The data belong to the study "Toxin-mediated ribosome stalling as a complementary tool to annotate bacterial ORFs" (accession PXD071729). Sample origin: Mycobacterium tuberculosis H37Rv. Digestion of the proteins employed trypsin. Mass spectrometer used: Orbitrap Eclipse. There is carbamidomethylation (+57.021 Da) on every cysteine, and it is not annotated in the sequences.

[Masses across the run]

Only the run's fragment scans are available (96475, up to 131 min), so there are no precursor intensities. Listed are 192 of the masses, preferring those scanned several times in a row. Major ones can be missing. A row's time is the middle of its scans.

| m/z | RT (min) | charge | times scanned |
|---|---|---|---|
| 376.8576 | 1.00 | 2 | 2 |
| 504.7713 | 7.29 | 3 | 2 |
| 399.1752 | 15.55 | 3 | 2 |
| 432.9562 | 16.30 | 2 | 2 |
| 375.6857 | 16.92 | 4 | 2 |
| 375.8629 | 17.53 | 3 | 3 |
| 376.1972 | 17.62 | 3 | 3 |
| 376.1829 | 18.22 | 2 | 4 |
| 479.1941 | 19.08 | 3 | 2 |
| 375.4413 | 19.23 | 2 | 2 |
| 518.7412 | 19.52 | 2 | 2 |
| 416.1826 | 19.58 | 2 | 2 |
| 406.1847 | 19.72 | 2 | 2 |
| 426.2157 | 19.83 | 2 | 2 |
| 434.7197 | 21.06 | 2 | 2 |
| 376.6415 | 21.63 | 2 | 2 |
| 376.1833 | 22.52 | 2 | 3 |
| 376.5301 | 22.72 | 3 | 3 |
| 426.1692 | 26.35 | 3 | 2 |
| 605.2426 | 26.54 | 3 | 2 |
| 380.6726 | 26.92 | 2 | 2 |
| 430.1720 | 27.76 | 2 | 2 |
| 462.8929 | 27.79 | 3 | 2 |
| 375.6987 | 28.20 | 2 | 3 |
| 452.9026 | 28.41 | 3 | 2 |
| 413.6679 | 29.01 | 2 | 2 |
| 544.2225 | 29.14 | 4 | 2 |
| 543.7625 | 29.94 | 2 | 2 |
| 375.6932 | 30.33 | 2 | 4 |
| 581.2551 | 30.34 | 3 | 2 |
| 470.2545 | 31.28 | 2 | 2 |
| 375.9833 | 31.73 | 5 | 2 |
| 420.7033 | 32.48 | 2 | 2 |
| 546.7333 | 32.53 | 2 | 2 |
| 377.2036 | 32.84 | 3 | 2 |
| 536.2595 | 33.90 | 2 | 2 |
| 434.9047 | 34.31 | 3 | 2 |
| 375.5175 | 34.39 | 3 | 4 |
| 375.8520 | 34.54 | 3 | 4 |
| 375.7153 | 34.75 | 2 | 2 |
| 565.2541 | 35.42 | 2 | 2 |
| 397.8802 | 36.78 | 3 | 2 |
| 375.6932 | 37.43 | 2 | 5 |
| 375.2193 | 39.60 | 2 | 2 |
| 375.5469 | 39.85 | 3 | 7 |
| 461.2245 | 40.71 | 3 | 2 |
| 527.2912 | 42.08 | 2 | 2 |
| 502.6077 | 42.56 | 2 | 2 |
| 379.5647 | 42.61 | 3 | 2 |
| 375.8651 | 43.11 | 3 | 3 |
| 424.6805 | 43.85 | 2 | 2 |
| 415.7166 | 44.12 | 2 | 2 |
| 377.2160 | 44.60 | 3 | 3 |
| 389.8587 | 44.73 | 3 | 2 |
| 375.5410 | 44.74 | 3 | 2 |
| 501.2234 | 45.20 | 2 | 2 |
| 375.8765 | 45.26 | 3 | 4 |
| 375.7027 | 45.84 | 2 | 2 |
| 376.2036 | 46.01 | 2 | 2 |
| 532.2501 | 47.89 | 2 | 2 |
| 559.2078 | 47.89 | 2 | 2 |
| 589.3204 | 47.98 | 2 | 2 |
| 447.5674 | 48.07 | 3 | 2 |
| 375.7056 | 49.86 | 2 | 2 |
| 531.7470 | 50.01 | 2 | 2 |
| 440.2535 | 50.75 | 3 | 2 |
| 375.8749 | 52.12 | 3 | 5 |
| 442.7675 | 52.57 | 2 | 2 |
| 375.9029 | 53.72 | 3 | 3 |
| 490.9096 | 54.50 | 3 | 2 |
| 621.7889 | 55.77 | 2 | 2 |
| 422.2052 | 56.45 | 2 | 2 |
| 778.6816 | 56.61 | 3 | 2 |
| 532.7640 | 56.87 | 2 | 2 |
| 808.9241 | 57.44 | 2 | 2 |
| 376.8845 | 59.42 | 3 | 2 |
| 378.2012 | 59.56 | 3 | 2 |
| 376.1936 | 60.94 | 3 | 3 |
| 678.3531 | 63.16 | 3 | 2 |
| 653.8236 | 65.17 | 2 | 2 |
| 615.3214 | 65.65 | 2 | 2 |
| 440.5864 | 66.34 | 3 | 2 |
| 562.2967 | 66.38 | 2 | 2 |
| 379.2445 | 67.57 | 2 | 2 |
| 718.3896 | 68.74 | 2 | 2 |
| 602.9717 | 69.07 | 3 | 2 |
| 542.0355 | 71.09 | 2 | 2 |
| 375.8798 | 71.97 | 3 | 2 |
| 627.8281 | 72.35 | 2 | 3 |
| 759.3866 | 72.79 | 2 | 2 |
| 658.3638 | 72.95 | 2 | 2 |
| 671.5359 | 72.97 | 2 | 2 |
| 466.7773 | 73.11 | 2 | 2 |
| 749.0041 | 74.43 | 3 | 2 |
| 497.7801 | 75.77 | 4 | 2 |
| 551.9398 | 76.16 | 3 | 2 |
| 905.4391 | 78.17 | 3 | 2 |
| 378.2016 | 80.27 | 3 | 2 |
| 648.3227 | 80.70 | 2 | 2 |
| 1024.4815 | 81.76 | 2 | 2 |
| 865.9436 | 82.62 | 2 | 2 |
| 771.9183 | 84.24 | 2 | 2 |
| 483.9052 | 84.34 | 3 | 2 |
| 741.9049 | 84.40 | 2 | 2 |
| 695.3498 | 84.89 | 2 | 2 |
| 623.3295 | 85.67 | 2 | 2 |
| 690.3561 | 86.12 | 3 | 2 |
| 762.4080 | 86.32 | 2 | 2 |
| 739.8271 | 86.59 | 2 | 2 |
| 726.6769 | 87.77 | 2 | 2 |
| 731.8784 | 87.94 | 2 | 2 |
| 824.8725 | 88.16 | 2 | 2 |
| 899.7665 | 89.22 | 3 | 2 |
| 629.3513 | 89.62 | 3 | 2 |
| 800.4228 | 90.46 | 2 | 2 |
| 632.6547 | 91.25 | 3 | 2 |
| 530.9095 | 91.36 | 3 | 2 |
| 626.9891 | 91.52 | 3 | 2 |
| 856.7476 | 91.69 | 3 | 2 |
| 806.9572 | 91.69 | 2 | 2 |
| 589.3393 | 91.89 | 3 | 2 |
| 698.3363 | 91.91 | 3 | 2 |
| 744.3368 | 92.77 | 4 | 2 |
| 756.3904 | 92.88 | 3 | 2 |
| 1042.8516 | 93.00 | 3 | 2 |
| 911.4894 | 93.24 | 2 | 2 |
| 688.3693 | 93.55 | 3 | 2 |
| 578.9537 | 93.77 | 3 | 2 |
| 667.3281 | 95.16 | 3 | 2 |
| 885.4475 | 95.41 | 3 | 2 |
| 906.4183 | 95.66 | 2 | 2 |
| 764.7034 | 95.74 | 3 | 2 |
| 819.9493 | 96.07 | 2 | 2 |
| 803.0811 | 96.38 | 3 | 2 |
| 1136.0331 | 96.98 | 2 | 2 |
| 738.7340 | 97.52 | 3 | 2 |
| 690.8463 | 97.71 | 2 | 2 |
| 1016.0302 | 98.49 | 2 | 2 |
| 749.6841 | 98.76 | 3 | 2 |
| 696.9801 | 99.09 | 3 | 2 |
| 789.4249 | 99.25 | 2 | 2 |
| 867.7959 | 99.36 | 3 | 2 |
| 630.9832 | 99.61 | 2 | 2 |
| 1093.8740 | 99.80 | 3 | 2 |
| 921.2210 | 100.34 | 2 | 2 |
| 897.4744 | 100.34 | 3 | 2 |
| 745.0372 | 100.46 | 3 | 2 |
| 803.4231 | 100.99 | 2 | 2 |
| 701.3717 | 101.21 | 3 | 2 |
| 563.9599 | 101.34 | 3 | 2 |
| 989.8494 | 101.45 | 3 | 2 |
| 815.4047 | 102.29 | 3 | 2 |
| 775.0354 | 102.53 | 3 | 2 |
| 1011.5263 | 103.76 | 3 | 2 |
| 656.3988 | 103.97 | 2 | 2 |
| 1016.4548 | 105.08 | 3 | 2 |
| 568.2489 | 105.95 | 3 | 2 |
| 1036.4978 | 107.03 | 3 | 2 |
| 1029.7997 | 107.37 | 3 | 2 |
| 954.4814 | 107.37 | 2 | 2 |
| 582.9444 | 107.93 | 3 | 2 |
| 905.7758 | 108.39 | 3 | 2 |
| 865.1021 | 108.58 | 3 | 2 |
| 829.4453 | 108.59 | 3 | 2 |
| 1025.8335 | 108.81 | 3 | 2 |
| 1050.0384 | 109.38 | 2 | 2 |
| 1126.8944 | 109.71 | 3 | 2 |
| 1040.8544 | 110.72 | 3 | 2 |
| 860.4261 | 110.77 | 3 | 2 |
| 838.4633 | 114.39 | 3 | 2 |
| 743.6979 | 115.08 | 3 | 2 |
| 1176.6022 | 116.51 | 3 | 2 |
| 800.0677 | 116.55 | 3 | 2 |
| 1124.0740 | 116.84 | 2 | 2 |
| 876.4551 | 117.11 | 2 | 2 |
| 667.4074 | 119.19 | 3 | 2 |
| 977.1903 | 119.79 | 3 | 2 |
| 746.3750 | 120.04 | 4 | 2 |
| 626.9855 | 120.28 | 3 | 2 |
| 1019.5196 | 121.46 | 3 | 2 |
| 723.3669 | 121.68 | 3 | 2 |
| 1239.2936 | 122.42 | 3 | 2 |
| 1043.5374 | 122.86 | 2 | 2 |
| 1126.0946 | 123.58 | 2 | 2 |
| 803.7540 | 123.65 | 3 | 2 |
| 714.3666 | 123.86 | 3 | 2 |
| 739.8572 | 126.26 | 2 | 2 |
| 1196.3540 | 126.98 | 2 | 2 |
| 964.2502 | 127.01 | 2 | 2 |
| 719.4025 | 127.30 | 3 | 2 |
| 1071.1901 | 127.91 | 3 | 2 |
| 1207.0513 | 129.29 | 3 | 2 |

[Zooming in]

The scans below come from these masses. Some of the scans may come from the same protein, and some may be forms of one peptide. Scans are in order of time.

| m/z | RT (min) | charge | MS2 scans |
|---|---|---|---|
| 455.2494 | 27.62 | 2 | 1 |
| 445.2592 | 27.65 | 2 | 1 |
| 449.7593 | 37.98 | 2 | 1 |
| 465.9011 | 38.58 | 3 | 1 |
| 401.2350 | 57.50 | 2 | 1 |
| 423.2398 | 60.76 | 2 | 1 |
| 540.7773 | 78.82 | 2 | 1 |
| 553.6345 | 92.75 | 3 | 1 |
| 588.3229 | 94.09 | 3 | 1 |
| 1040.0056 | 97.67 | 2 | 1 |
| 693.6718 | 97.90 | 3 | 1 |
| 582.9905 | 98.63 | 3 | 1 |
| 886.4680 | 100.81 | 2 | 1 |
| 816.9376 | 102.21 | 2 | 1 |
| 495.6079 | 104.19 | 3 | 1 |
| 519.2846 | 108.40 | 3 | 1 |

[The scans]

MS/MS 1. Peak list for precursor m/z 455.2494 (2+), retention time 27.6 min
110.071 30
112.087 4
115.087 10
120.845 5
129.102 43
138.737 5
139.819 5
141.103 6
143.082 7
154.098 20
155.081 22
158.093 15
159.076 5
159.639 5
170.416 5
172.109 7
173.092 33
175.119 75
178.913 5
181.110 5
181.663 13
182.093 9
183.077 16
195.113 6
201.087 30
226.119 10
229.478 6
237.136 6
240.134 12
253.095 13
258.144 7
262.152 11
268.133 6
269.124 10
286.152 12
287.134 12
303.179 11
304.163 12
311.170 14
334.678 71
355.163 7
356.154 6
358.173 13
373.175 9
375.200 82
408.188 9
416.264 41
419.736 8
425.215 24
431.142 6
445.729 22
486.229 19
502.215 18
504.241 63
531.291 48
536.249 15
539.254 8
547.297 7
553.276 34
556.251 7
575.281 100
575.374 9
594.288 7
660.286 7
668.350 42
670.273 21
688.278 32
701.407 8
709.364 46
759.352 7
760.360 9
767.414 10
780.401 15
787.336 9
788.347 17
Interpreted peaks: 175.12 y1+; 303.18 y3+; 416.26 y4+; 531.29 y5+; 668.35 y6+; 334.68 y6++; 767.41 y7+; 419.74 y8++; 143.08 b2+; 304.16 b6++; 158.09 y1-NH3+; 286.15 y3-NH3+; 115.09 a2+; 110.07 imm(H); 112.09 imm(R-NH3)
Sequence: AAVHDLAGR - 0.99
Source protein: DNA polymerase I (polA, P9WNU5)
Looks chimeric with: KEDEEGVAEAER (3+), giving 258.14 b2+; 373.18 b3+; 375.20 y3+; 502.22 b4+; 504.24 y4+; 575.28 y5+; 688.28 b6+

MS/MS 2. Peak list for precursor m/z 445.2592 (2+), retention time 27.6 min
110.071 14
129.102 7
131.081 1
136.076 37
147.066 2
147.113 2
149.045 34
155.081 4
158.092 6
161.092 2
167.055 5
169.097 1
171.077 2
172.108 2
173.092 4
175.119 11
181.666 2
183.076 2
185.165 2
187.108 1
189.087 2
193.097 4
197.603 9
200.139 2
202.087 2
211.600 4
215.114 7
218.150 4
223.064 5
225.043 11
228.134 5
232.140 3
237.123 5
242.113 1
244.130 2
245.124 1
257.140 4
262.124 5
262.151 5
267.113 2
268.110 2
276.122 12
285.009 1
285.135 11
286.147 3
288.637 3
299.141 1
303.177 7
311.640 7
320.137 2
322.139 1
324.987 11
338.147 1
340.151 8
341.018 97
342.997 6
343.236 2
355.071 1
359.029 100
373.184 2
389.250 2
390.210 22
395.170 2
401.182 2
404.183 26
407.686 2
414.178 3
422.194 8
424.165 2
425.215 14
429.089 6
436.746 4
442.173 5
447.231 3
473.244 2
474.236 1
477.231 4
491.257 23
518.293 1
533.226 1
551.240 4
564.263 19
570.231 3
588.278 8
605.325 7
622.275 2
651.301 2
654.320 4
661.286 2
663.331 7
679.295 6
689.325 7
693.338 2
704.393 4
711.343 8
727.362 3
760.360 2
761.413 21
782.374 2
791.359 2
Interpreted peaks: 175.12 y1+; 389.25 y3+; 518.29 y4+; 605.33 y5+; 704.39 y6+; 761.41 y7+; 158.09 y1-NH3+; 169.10 b2-NH3+; 436.75 prec-NH3++
Sequence: KGVSELTR - 0.90
Source protein: DNA polymerase I (polA, P9WNU5)
Looks chimeric with: HFHEAGYTSAGR (3+), giving 232.14 y2+; 285.14 b2+; 303.18 y3+; 390.21 y4+; 422.19 b3+; 491.26 y5+; 551.24 b4+; 622.28 b5+; 654.32 y6+; 679.30 b6+; 711.34 y7+; 782.37 y8+

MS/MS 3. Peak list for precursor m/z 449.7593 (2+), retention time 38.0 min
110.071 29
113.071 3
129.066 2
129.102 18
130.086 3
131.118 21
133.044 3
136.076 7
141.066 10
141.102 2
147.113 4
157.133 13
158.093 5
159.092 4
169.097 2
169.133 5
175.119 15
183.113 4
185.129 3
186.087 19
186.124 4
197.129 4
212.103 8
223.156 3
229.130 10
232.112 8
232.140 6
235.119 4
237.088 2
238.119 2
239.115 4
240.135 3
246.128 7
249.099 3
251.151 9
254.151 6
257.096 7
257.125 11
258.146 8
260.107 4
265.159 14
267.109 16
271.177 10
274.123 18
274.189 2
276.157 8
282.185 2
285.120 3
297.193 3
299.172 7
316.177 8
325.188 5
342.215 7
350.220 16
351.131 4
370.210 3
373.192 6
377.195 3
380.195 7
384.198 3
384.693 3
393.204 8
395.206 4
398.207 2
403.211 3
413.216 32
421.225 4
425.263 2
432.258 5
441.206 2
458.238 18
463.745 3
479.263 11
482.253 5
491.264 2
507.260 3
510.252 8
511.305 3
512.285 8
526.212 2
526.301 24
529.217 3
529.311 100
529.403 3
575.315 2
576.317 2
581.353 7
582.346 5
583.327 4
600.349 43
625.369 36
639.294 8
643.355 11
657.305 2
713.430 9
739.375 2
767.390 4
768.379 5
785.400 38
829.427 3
Interpreted peaks: 175.12 y1+; 274.19 y2+; 432.26 y4+; 529.31 y5+; 265.16 y5++; 600.35 y6+; 713.43 y7+; 186.09 b3+; 299.17 b4+; 370.21 b5+; 511.31 y5-H2O+; 512.29 y5-NH3+; 583.33 y6-NH3+; 158.09 a3+; 271.18 a4+; 342.22 a5+; 240.14 internal GTV-H2O; 258.15 internal GTV
Sequence: GGALAPGTVR - 0.99
Source protein: DNA polymerase I (polA, P9WNU5)
Looks chimeric with: LCVLHEK (2+), giving 147.11 y1+; 274.12 b2+; 276.16 y2+; 373.19 b3+; 413.22 y3+; 526.30 y4+; 625.37 y5+; 785.40 y6+

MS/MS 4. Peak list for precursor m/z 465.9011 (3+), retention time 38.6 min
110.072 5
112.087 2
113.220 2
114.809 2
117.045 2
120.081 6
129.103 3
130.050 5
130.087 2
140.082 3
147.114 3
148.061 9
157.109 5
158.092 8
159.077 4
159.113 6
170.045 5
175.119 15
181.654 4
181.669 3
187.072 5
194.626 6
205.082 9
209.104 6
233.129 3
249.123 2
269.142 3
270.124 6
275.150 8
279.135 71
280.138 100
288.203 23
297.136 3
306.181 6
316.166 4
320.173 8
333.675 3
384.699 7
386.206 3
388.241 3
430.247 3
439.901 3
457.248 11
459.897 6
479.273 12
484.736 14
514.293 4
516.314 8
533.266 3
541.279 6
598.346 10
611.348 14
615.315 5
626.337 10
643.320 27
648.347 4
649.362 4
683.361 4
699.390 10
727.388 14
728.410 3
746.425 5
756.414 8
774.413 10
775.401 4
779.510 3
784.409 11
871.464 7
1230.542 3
Interpreted peaks: 175.12 y1+; 388.24 y3+; 194.63 y3++; 316.17 y6++; 384.70 y7++; 484.74 y9++; 541.28 y10++; 157.11 y1-H2O+; 158.09 y1-NH3+; 297.14 b2-H2O+; 459.90 prec-H2O+++; 110.07 imm(H); 112.09 imm(R-NH3)
Sequence: QWLAEHAGDGRR - 0.80
Source protein: DNA polymerase I (polA, P9WNU5), if the peptide is right
Looks chimeric with: RPPQFTGE (2+), giving 148.06 y1+; 205.08 y2+; 479.27 b4+; 626.34 b5+; 727.39 b6+; 784.41 b7+

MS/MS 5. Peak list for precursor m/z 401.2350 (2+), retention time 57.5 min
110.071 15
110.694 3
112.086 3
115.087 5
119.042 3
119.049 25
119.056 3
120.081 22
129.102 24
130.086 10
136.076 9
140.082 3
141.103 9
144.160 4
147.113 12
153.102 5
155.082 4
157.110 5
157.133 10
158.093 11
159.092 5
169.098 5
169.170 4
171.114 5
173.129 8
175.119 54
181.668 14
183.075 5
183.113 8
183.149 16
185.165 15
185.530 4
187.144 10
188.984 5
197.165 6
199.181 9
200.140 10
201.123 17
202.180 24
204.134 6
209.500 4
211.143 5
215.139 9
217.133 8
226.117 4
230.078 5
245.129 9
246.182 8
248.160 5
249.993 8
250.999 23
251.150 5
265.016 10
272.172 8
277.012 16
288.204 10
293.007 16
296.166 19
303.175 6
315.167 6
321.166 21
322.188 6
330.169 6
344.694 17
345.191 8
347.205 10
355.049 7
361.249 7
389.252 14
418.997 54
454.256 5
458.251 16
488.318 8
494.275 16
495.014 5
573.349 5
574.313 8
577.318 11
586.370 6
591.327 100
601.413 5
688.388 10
Interpreted peaks: 175.12 y1+; 347.21 y3+; 494.28 y4+; 591.33 y5+; 296.17 y5++; 688.39 y6+; 344.69 y6++; 211.14 b2+; 157.11 y1-H2O+; 158.09 y1-NH3+; 183.15 a2+; 112.09 imm(R-NH3); 120.08 imm(F)
Sequence: LPPFATR - 0.95
Source protein: Probable conserved membrane protein (Rv0199, O53650)

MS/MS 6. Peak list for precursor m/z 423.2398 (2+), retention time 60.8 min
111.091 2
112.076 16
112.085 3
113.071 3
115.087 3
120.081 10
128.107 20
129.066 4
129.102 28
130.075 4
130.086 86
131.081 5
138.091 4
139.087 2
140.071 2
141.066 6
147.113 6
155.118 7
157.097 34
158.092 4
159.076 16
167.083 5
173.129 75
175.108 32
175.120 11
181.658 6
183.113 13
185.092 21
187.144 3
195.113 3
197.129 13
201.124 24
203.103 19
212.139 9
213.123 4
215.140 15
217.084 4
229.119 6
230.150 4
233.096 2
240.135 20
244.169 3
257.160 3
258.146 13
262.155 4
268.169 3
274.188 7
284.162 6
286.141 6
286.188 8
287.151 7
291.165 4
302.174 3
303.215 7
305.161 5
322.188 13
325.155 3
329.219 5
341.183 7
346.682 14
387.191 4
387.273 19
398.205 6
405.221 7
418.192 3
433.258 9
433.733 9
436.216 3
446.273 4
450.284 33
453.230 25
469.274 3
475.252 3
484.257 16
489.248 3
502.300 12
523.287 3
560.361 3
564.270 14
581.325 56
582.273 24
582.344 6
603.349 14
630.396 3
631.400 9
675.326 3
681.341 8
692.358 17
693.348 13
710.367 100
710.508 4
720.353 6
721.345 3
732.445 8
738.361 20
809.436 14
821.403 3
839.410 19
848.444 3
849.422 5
Interpreted peaks: 175.12 y1+; 274.19 y2+; 387.27 y3+; 502.30 y4+; 603.35 y5+; 302.17 y5++; 158.09 y1-NH3+; 257.16 y2-NH3+; 215.14 a2+
Sequence: ELTDLVR - 0.90
Source protein: DNA polymerase I (polA, P9WNU5)

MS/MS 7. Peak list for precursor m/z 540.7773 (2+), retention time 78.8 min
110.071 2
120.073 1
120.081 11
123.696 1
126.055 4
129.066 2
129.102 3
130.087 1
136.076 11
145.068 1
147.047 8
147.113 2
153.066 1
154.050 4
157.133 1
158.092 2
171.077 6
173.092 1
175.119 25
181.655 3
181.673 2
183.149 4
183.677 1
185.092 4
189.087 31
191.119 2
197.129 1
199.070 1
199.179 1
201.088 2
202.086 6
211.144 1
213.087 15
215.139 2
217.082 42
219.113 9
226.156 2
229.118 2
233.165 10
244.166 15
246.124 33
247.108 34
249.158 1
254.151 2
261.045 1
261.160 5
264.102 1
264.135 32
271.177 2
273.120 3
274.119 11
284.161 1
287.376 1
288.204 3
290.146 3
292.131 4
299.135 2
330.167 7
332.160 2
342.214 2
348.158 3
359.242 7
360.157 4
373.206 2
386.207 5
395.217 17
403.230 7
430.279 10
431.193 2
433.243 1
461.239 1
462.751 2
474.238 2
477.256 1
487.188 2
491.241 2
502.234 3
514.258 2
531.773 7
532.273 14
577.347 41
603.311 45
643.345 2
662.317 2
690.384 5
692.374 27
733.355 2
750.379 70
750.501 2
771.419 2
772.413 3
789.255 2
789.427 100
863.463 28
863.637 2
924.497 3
Interpreted peaks: 175.12 y1+; 288.20 y2+; 359.24 y3+; 430.28 y4+; 577.35 y5+; 692.37 y6+; 789.43 y7+; 395.22 y7++; 292.13 b2+; 158.09 y1-NH3+; 271.18 y2-NH3+; 342.21 y3-NH3+; 771.42 y7-H2O+; 274.12 b2-H2O+; 487.19 b4-NH3+; 264.14 a2+; 531.77 prec-H2O++; 185.09 internal PD-CO; 191.12 internal FA-CO; 213.09 internal PD; 219.11 internal FA; 360.16 internal PDF; 431.19 internal PDFA; 502.23 internal PDFAA; 120.08 imm(F); 136.08 imm(Y)
Sequence: QYPDFAALR - 0.99
Source protein: DNA polymerase I (polA, P9WNU5)
Looks chimeric with: SEIFAELDR (2+), giving 217.08 b2+; 290.15 y2+; 330.17 b3+; 403.23 y3+; 532.27 y4+; 603.31 y5+; 750.38 y6+; 863.46 y7+

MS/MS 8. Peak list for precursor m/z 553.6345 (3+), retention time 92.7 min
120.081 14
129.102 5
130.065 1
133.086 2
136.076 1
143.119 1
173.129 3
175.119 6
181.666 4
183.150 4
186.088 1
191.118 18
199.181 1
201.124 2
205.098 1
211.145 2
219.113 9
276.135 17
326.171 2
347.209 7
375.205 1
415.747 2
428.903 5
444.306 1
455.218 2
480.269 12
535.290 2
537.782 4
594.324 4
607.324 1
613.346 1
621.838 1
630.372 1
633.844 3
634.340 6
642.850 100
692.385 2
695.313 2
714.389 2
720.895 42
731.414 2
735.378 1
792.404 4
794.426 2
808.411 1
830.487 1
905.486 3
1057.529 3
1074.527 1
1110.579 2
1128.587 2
Interpreted peaks: 175.12 y1+; 444.31 y3+; 630.37 y5+; 731.41 y6+; 830.49 y7+; 415.75 y7++; 480.27 y8++; 537.78 y9++; 594.32 y10++; 642.85 y11++; 692.39 y12++; 720.90 y13++; 794.43 y14++; 219.11 b2+; 276.14 b3+; 375.21 b4+; 613.35 y5-NH3+; 714.39 y6-NH3+; 1057.53 y9-NH3+; 633.84 y11-H2O++; 634.34 y11-NH3++; 191.12 a2+; 347.21 a4+; 173.13 internal VT-CO; 183.15 internal PI-CO; 201.12 internal VT; 205.10 internal FG; 211.15 internal PI; 326.17 internal PID; 455.22 internal PIDE; 120.08 imm(F)
Sequence: AFGVPIDEVTGELRR - 0.99
Source protein: DNA polymerase I (polA, P9WNU5)

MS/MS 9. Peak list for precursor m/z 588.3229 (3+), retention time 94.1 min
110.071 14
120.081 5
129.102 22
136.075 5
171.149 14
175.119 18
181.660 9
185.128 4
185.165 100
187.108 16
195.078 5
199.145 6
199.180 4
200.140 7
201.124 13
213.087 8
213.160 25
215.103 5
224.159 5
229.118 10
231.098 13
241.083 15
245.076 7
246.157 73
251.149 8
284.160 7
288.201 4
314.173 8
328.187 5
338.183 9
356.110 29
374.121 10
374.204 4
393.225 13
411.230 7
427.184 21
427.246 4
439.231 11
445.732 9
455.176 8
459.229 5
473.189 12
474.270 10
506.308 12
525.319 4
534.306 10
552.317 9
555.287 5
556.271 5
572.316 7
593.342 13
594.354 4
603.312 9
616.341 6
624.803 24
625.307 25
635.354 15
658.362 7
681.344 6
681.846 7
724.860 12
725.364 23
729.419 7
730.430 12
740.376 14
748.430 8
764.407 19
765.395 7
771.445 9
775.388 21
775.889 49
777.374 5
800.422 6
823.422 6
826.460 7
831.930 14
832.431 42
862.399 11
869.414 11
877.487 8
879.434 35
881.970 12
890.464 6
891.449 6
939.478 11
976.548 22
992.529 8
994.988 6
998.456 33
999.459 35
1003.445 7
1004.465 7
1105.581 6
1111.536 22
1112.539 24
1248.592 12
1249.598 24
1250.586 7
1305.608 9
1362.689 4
Interpreted peaks: 175.12 y1+; 393.23 y3+; 506.31 y4+; 593.34 y5+; 764.41 y7+; 879.43 y8+; 992.53 y9+; 200.14 b2+; 658.36 b6+; 771.45 b7+; 862.40 y8-NH3+; 120.08 imm(F)
Sequence: AKPTLM[Oxidation]LLDGNSLAFR - 0.90
Source protein: DNA polymerase I (polA, P9WNU5)
Looks chimeric with: LVEEDVLTSIHIEEHEIDAR (4+), giving 213.16 b2+; 246.16 y2+; 474.27 y4+; 603.31 y5+; 869.41 y7+; 998.46 y8+; 1111.54 y9+; 1248.59 y10+

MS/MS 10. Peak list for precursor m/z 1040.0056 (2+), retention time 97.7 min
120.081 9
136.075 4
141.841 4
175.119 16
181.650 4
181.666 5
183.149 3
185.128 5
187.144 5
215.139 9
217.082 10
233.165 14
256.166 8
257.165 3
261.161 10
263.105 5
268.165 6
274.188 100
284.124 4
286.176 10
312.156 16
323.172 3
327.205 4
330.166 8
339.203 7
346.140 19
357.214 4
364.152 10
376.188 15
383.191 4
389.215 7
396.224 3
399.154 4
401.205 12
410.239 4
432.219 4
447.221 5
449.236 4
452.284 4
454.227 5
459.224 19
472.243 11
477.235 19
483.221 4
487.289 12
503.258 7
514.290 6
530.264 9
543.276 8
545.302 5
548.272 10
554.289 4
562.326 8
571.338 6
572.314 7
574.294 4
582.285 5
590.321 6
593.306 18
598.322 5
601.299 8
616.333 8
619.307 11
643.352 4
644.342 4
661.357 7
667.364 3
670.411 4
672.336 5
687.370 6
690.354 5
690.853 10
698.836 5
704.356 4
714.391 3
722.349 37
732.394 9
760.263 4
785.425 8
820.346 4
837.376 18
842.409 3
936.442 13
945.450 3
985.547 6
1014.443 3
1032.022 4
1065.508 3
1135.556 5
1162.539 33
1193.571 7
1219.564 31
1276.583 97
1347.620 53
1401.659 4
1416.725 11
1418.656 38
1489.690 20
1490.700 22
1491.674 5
Interpreted peaks: 175.12 y1+; 274.19 y2+; 389.22 y3+; 593.31 y5+; 722.35 y6+; 837.38 y7+; 936.44 y8+; 1162.54 y10+; 1219.56 y11+; 1276.58 y12+; 1347.62 y13+; 1418.66 y14+; 1489.69 y15+; 261.16 b2+; 376.19 b3+; 477.24 b4+; 590.32 b5+; 661.36 b6+; 732.39 b7+; 820.35 y7-NH3+; 459.22 b4-H2O+; 572.31 b5-H2O+; 643.35 b6-H2O+; 785.43 b8-H2O+; 233.17 a2+; 562.33 a5+; 185.13 internal LA; 187.14 internal TL-CO; 215.14 internal TL; 217.08 internal DT; 256.17 internal LAA; 263.11 internal FD; 268.17 internal TLA-H2O; 284.12 internal GPE; 286.18 internal TLA; 312.16 internal DTL-H2O; 327.21 internal LAAA; 330.17 internal DTL; 346.14 internal FDT-H2O; 357.21 internal TLAA; 364.15 internal FDT; 383.19 internal GPEV; 401.21 internal DTLA; 120.08 imm(F); 1490.70 y15+ M+1
Sequence: LFDTLAAAGGPEVDEGFDVR - 0.99
Source protein: DNA polymerase I (polA, P9WNU5)

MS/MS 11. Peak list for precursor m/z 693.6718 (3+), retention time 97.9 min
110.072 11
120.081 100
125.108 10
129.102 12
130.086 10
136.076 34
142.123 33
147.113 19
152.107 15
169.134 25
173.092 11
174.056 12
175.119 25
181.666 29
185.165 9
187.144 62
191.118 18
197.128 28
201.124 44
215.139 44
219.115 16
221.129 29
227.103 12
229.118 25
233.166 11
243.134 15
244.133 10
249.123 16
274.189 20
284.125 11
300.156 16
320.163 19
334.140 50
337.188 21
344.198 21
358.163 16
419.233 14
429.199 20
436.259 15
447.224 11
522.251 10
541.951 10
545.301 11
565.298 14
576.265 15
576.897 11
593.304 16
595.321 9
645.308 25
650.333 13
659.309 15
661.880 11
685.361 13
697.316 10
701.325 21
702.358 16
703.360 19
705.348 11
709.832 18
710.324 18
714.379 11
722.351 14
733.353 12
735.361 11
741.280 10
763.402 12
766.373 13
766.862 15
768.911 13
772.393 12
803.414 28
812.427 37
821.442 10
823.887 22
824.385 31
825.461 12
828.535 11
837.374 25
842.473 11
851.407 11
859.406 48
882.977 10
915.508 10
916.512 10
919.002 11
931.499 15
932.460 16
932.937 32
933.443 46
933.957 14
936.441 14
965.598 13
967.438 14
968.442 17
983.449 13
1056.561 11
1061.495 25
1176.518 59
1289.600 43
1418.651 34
Same neutral mass as scan 10, in a different charge state and at about the same time. Shared peaks include that scan's y1+, y2+, y5+, y6+, y7+, y8+ and y14+.
Interpreted peaks: 175.12 y1+; 274.19 y2+; 593.30 y5+; 722.35 y6+; 837.37 y7+; 936.44 y8+; 1418.65 y14+; 709.83 y14++; 983.45 y19++; 701.33 y14-NH3++; 714.38 b7-H2O+; 233.17 a2+; 120.08 imm(F)
Sequence: LFDTLAAAGGPEVDEGFDVR - 0.90
Source protein: DNA polymerase I (polA, P9WNU5)

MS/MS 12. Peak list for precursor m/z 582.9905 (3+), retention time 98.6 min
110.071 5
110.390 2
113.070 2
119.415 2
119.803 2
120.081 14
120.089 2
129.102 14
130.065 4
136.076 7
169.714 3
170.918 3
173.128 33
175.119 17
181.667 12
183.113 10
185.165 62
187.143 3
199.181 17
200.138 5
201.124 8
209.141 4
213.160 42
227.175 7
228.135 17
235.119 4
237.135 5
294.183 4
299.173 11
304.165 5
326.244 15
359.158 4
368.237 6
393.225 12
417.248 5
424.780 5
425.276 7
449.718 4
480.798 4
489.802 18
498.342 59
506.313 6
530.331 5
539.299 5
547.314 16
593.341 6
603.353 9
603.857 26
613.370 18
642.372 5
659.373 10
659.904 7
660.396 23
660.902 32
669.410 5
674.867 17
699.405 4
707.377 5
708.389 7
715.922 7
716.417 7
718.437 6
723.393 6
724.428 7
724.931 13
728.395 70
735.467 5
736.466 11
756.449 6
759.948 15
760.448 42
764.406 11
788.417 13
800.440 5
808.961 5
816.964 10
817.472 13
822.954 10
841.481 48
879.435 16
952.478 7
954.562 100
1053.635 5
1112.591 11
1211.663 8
Against scan 9, the neutral mass is about 16.00 Da lighter. Shared peaks include scan 9's b2+, y1+, y3+, y4+, y5+, y7+ and y8+. Shifted by that mass: scan 9's b6+ to 642.37.
Interpreted peaks: 175.12 y1+; 393.23 y3+; 506.31 y4+; 593.34 y5+; 707.38 y6+; 764.41 y7+; 879.44 y8+; 200.14 b2+; 642.37 b6+; 183.11 b2-NH3+; 120.08 imm(F)
Sequence: AKPTLMLLDGNSLAFR - 0.90
Source protein: DNA polymerase I (polA, P9WNU5)
Looks chimeric with: LVLIDDPILR (2+), giving 213.16 b2+; 326.24 b3+; 498.34 y4+; 613.37 y5+; 728.40 y6+; 841.48 y7+; 954.56 y8+; 1053.64 y9+

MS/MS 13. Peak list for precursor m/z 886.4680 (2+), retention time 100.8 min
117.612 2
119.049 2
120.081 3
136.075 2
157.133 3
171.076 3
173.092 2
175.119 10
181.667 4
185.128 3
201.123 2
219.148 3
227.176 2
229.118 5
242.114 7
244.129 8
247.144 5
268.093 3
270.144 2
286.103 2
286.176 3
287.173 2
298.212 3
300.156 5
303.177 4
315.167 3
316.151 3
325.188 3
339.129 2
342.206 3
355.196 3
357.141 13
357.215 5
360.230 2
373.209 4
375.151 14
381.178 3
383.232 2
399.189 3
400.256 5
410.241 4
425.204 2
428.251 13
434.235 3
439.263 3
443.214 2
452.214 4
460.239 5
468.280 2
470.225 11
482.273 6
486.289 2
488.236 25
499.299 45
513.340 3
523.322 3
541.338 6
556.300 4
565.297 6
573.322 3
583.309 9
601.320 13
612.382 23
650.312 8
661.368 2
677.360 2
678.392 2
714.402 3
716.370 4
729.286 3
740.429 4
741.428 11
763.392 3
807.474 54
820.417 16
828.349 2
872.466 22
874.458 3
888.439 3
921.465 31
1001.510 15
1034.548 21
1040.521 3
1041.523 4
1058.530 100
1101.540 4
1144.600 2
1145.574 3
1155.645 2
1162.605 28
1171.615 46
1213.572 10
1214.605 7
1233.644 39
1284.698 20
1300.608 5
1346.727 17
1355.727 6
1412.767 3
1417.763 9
Interpreted peaks: 175.12 y1+; 303.18 y2+; 499.30 y4+; 612.38 y5+; 741.43 y6+; 872.47 y7+; 1001.51 y8+; 1058.53 y9+; 1171.62 y10+; 1284.70 y11+; 1355.73 y12+; 229.12 b2+; 316.15 b3+; 488.24 b5+; 601.32 b6+; 714.40 b7+; 482.27 y4-NH3+; 1040.52 y9-H2O+; 399.19 b4-H2O+; 470.23 b5-H2O+; 583.31 b6-H2O+; 201.12 a2+; 460.24 a5+; 573.32 a6+; 157.13 internal AL-CO; 173.09 internal TA; 185.13 internal AL; 227.18 internal LL; 286.18 internal TAL; 298.21 internal ALL; 300.16 internal LGE; 325.19 internal PVQ; 373.21 internal STAL; 375.15 internal DSTA; 1041.52 y9-H2O+ M+1
Sequence: IDSTALLGEMELPVQR - 0.99
Source protein: DNA polymerase I (polA, P9WNU5)

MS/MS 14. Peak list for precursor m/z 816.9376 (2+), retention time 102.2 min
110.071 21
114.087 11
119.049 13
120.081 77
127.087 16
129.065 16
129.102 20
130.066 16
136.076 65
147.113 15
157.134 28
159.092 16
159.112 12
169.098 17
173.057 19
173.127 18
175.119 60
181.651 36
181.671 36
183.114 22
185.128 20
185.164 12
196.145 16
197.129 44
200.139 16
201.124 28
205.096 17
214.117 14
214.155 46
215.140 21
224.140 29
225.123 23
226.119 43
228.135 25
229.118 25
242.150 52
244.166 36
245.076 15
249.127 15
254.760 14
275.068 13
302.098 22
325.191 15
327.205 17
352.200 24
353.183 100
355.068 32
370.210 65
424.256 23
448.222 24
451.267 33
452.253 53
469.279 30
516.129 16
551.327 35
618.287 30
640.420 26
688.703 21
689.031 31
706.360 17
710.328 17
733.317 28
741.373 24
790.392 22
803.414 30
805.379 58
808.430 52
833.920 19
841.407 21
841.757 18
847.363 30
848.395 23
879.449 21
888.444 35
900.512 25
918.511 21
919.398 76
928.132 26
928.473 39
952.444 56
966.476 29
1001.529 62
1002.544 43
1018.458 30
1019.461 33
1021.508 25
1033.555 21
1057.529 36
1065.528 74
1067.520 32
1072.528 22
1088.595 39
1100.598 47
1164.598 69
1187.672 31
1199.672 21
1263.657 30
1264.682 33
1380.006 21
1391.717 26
Interpreted peaks: 147.11 y1+; 244.17 y2+; 448.22 y4+; 805.38 y7+; 952.44 y8+; 1065.53 y9+; 1164.60 y10+; 1263.66 y11+; 1391.72 y12+; 242.15 b2+; 370.21 b3+; 469.28 b4+; 129.10 y1-H2O+; 327.21 y3-CH4SO+; 741.37 y7-CH4SO+; 888.44 y8-CH4SO+; 1001.53 y9-CH4SO+; 1100.60 y10-CH4SO+; 1199.67 y11-CH4SO+; 224.14 b2-H2O+; 225.12 b2-NH3+; 352.20 b3-H2O+; 353.18 b3-NH3+; 451.27 b4-H2O+; 452.25 b4-NH3+; 214.16 a2+; 808.43 prec-NH3++; 120.08 imm(F)
Sequence: QLQVVLFDELGM[Oxidation]PK - 0.99
Source protein: DNA polymerase I (polA, P9WNU5)

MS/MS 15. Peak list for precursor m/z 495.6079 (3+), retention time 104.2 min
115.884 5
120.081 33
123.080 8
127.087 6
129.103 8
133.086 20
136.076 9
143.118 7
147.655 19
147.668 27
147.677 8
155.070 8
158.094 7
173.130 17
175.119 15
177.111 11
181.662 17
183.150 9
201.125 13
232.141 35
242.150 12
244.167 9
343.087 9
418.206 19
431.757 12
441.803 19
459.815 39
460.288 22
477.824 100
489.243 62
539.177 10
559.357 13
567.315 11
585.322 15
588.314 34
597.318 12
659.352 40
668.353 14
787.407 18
Interpreted peaks: 175.12 y1+; 232.14 y2+; 418.21 y4+; 489.24 y5+; 588.31 y6+; 659.35 y7+; 787.41 y8+; 201.13 b2+; 585.32 b6+; 158.09 y1-NH3+; 567.32 b6-H2O+; 173.13 a2+; 242.15 internal AVA
Sequence: VTVDGLLQAVAADGR - 0.99
Source protein: DNA polymerase I (polA, P9WNU5)

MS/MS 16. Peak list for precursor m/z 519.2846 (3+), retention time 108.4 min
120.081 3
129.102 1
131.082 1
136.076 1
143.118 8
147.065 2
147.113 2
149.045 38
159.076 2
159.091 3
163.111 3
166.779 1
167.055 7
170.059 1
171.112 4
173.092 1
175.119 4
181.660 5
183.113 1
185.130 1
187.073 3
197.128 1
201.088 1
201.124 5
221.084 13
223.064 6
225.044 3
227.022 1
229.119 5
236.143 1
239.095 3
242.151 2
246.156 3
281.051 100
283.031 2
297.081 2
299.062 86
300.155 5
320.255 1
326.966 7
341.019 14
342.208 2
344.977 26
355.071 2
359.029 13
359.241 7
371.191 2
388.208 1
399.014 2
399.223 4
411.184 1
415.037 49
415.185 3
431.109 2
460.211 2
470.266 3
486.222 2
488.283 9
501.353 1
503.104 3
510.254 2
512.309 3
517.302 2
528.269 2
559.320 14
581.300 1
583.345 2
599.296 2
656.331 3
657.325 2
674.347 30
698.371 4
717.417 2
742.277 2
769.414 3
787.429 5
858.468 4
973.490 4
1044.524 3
Interpreted peaks: 175.12 y1+; 246.16 y2+; 359.24 y3+; 488.28 y4+; 559.32 y5+; 674.35 y6+; 787.43 y7+; 858.47 y8+; 973.49 y9+; 1044.52 y10+; 171.11 b2+; 399.22 b4+; 512.31 b5+; 583.35 b6+; 698.37 b7+; 769.41 b8+; 656.33 y6-H2O+; 657.33 y6-NH3+; 143.12 a2+; 300.16 internal DLA; 371.19 internal LADA; 415.19 internal DLAD
Sequence: AVIDLADALDAELAR - 0.99
Source protein: DNA polymerase I (polA, P9WNU5)

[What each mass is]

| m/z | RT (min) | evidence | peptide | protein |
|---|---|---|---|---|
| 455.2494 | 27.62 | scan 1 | AAVHDLAGR | polA |
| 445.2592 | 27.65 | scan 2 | KGVSELTR | polA |
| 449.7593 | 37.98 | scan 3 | GGALAPGTVR | polA |
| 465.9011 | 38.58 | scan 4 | QWLAEHAGDGRR (uncertain) | polA, if the peptide is right |
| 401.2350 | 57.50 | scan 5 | LPPFATR | Probable conserved membrane protein (O53650) |
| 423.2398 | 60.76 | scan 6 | ELTDLVR | polA |
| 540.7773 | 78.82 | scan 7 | QYPDFAALR | polA |
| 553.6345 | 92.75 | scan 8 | AFGVPIDEVTGELRR | polA |
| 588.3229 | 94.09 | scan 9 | AKPTLM[Oxidation]LLDGNSLAFR | polA |
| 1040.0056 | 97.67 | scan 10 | LFDTLAAAGGPEVDEGFDVR | polA |
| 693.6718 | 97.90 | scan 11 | LFDTLAAAGGPEVDEGFDVR | polA |
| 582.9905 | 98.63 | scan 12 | AKPTLMLLDGNSLAFR | polA |
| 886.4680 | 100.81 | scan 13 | IDSTALLGEMELPVQR | polA |
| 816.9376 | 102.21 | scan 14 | QLQVVLFDELGM[Oxidation]PK | polA |
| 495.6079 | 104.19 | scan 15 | VTVDGLLQAVAADGR | polA |
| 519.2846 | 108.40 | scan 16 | AVIDLADALDAELAR | polA |

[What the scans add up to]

- Scans 1, 2, 3, 6, 7, 8, 9, 10, 11, 12, 13, 14, 15 and 16: 12 peptides of DNA polymerase I (polA, P9WNU5). These scans cover residues 13-28, 166-173, 189-197, 255-261, 298-327, 401-409, 480-510, 560-573, 614-628 and 716-730 of its 904 residues. Scan 4 may belong here too.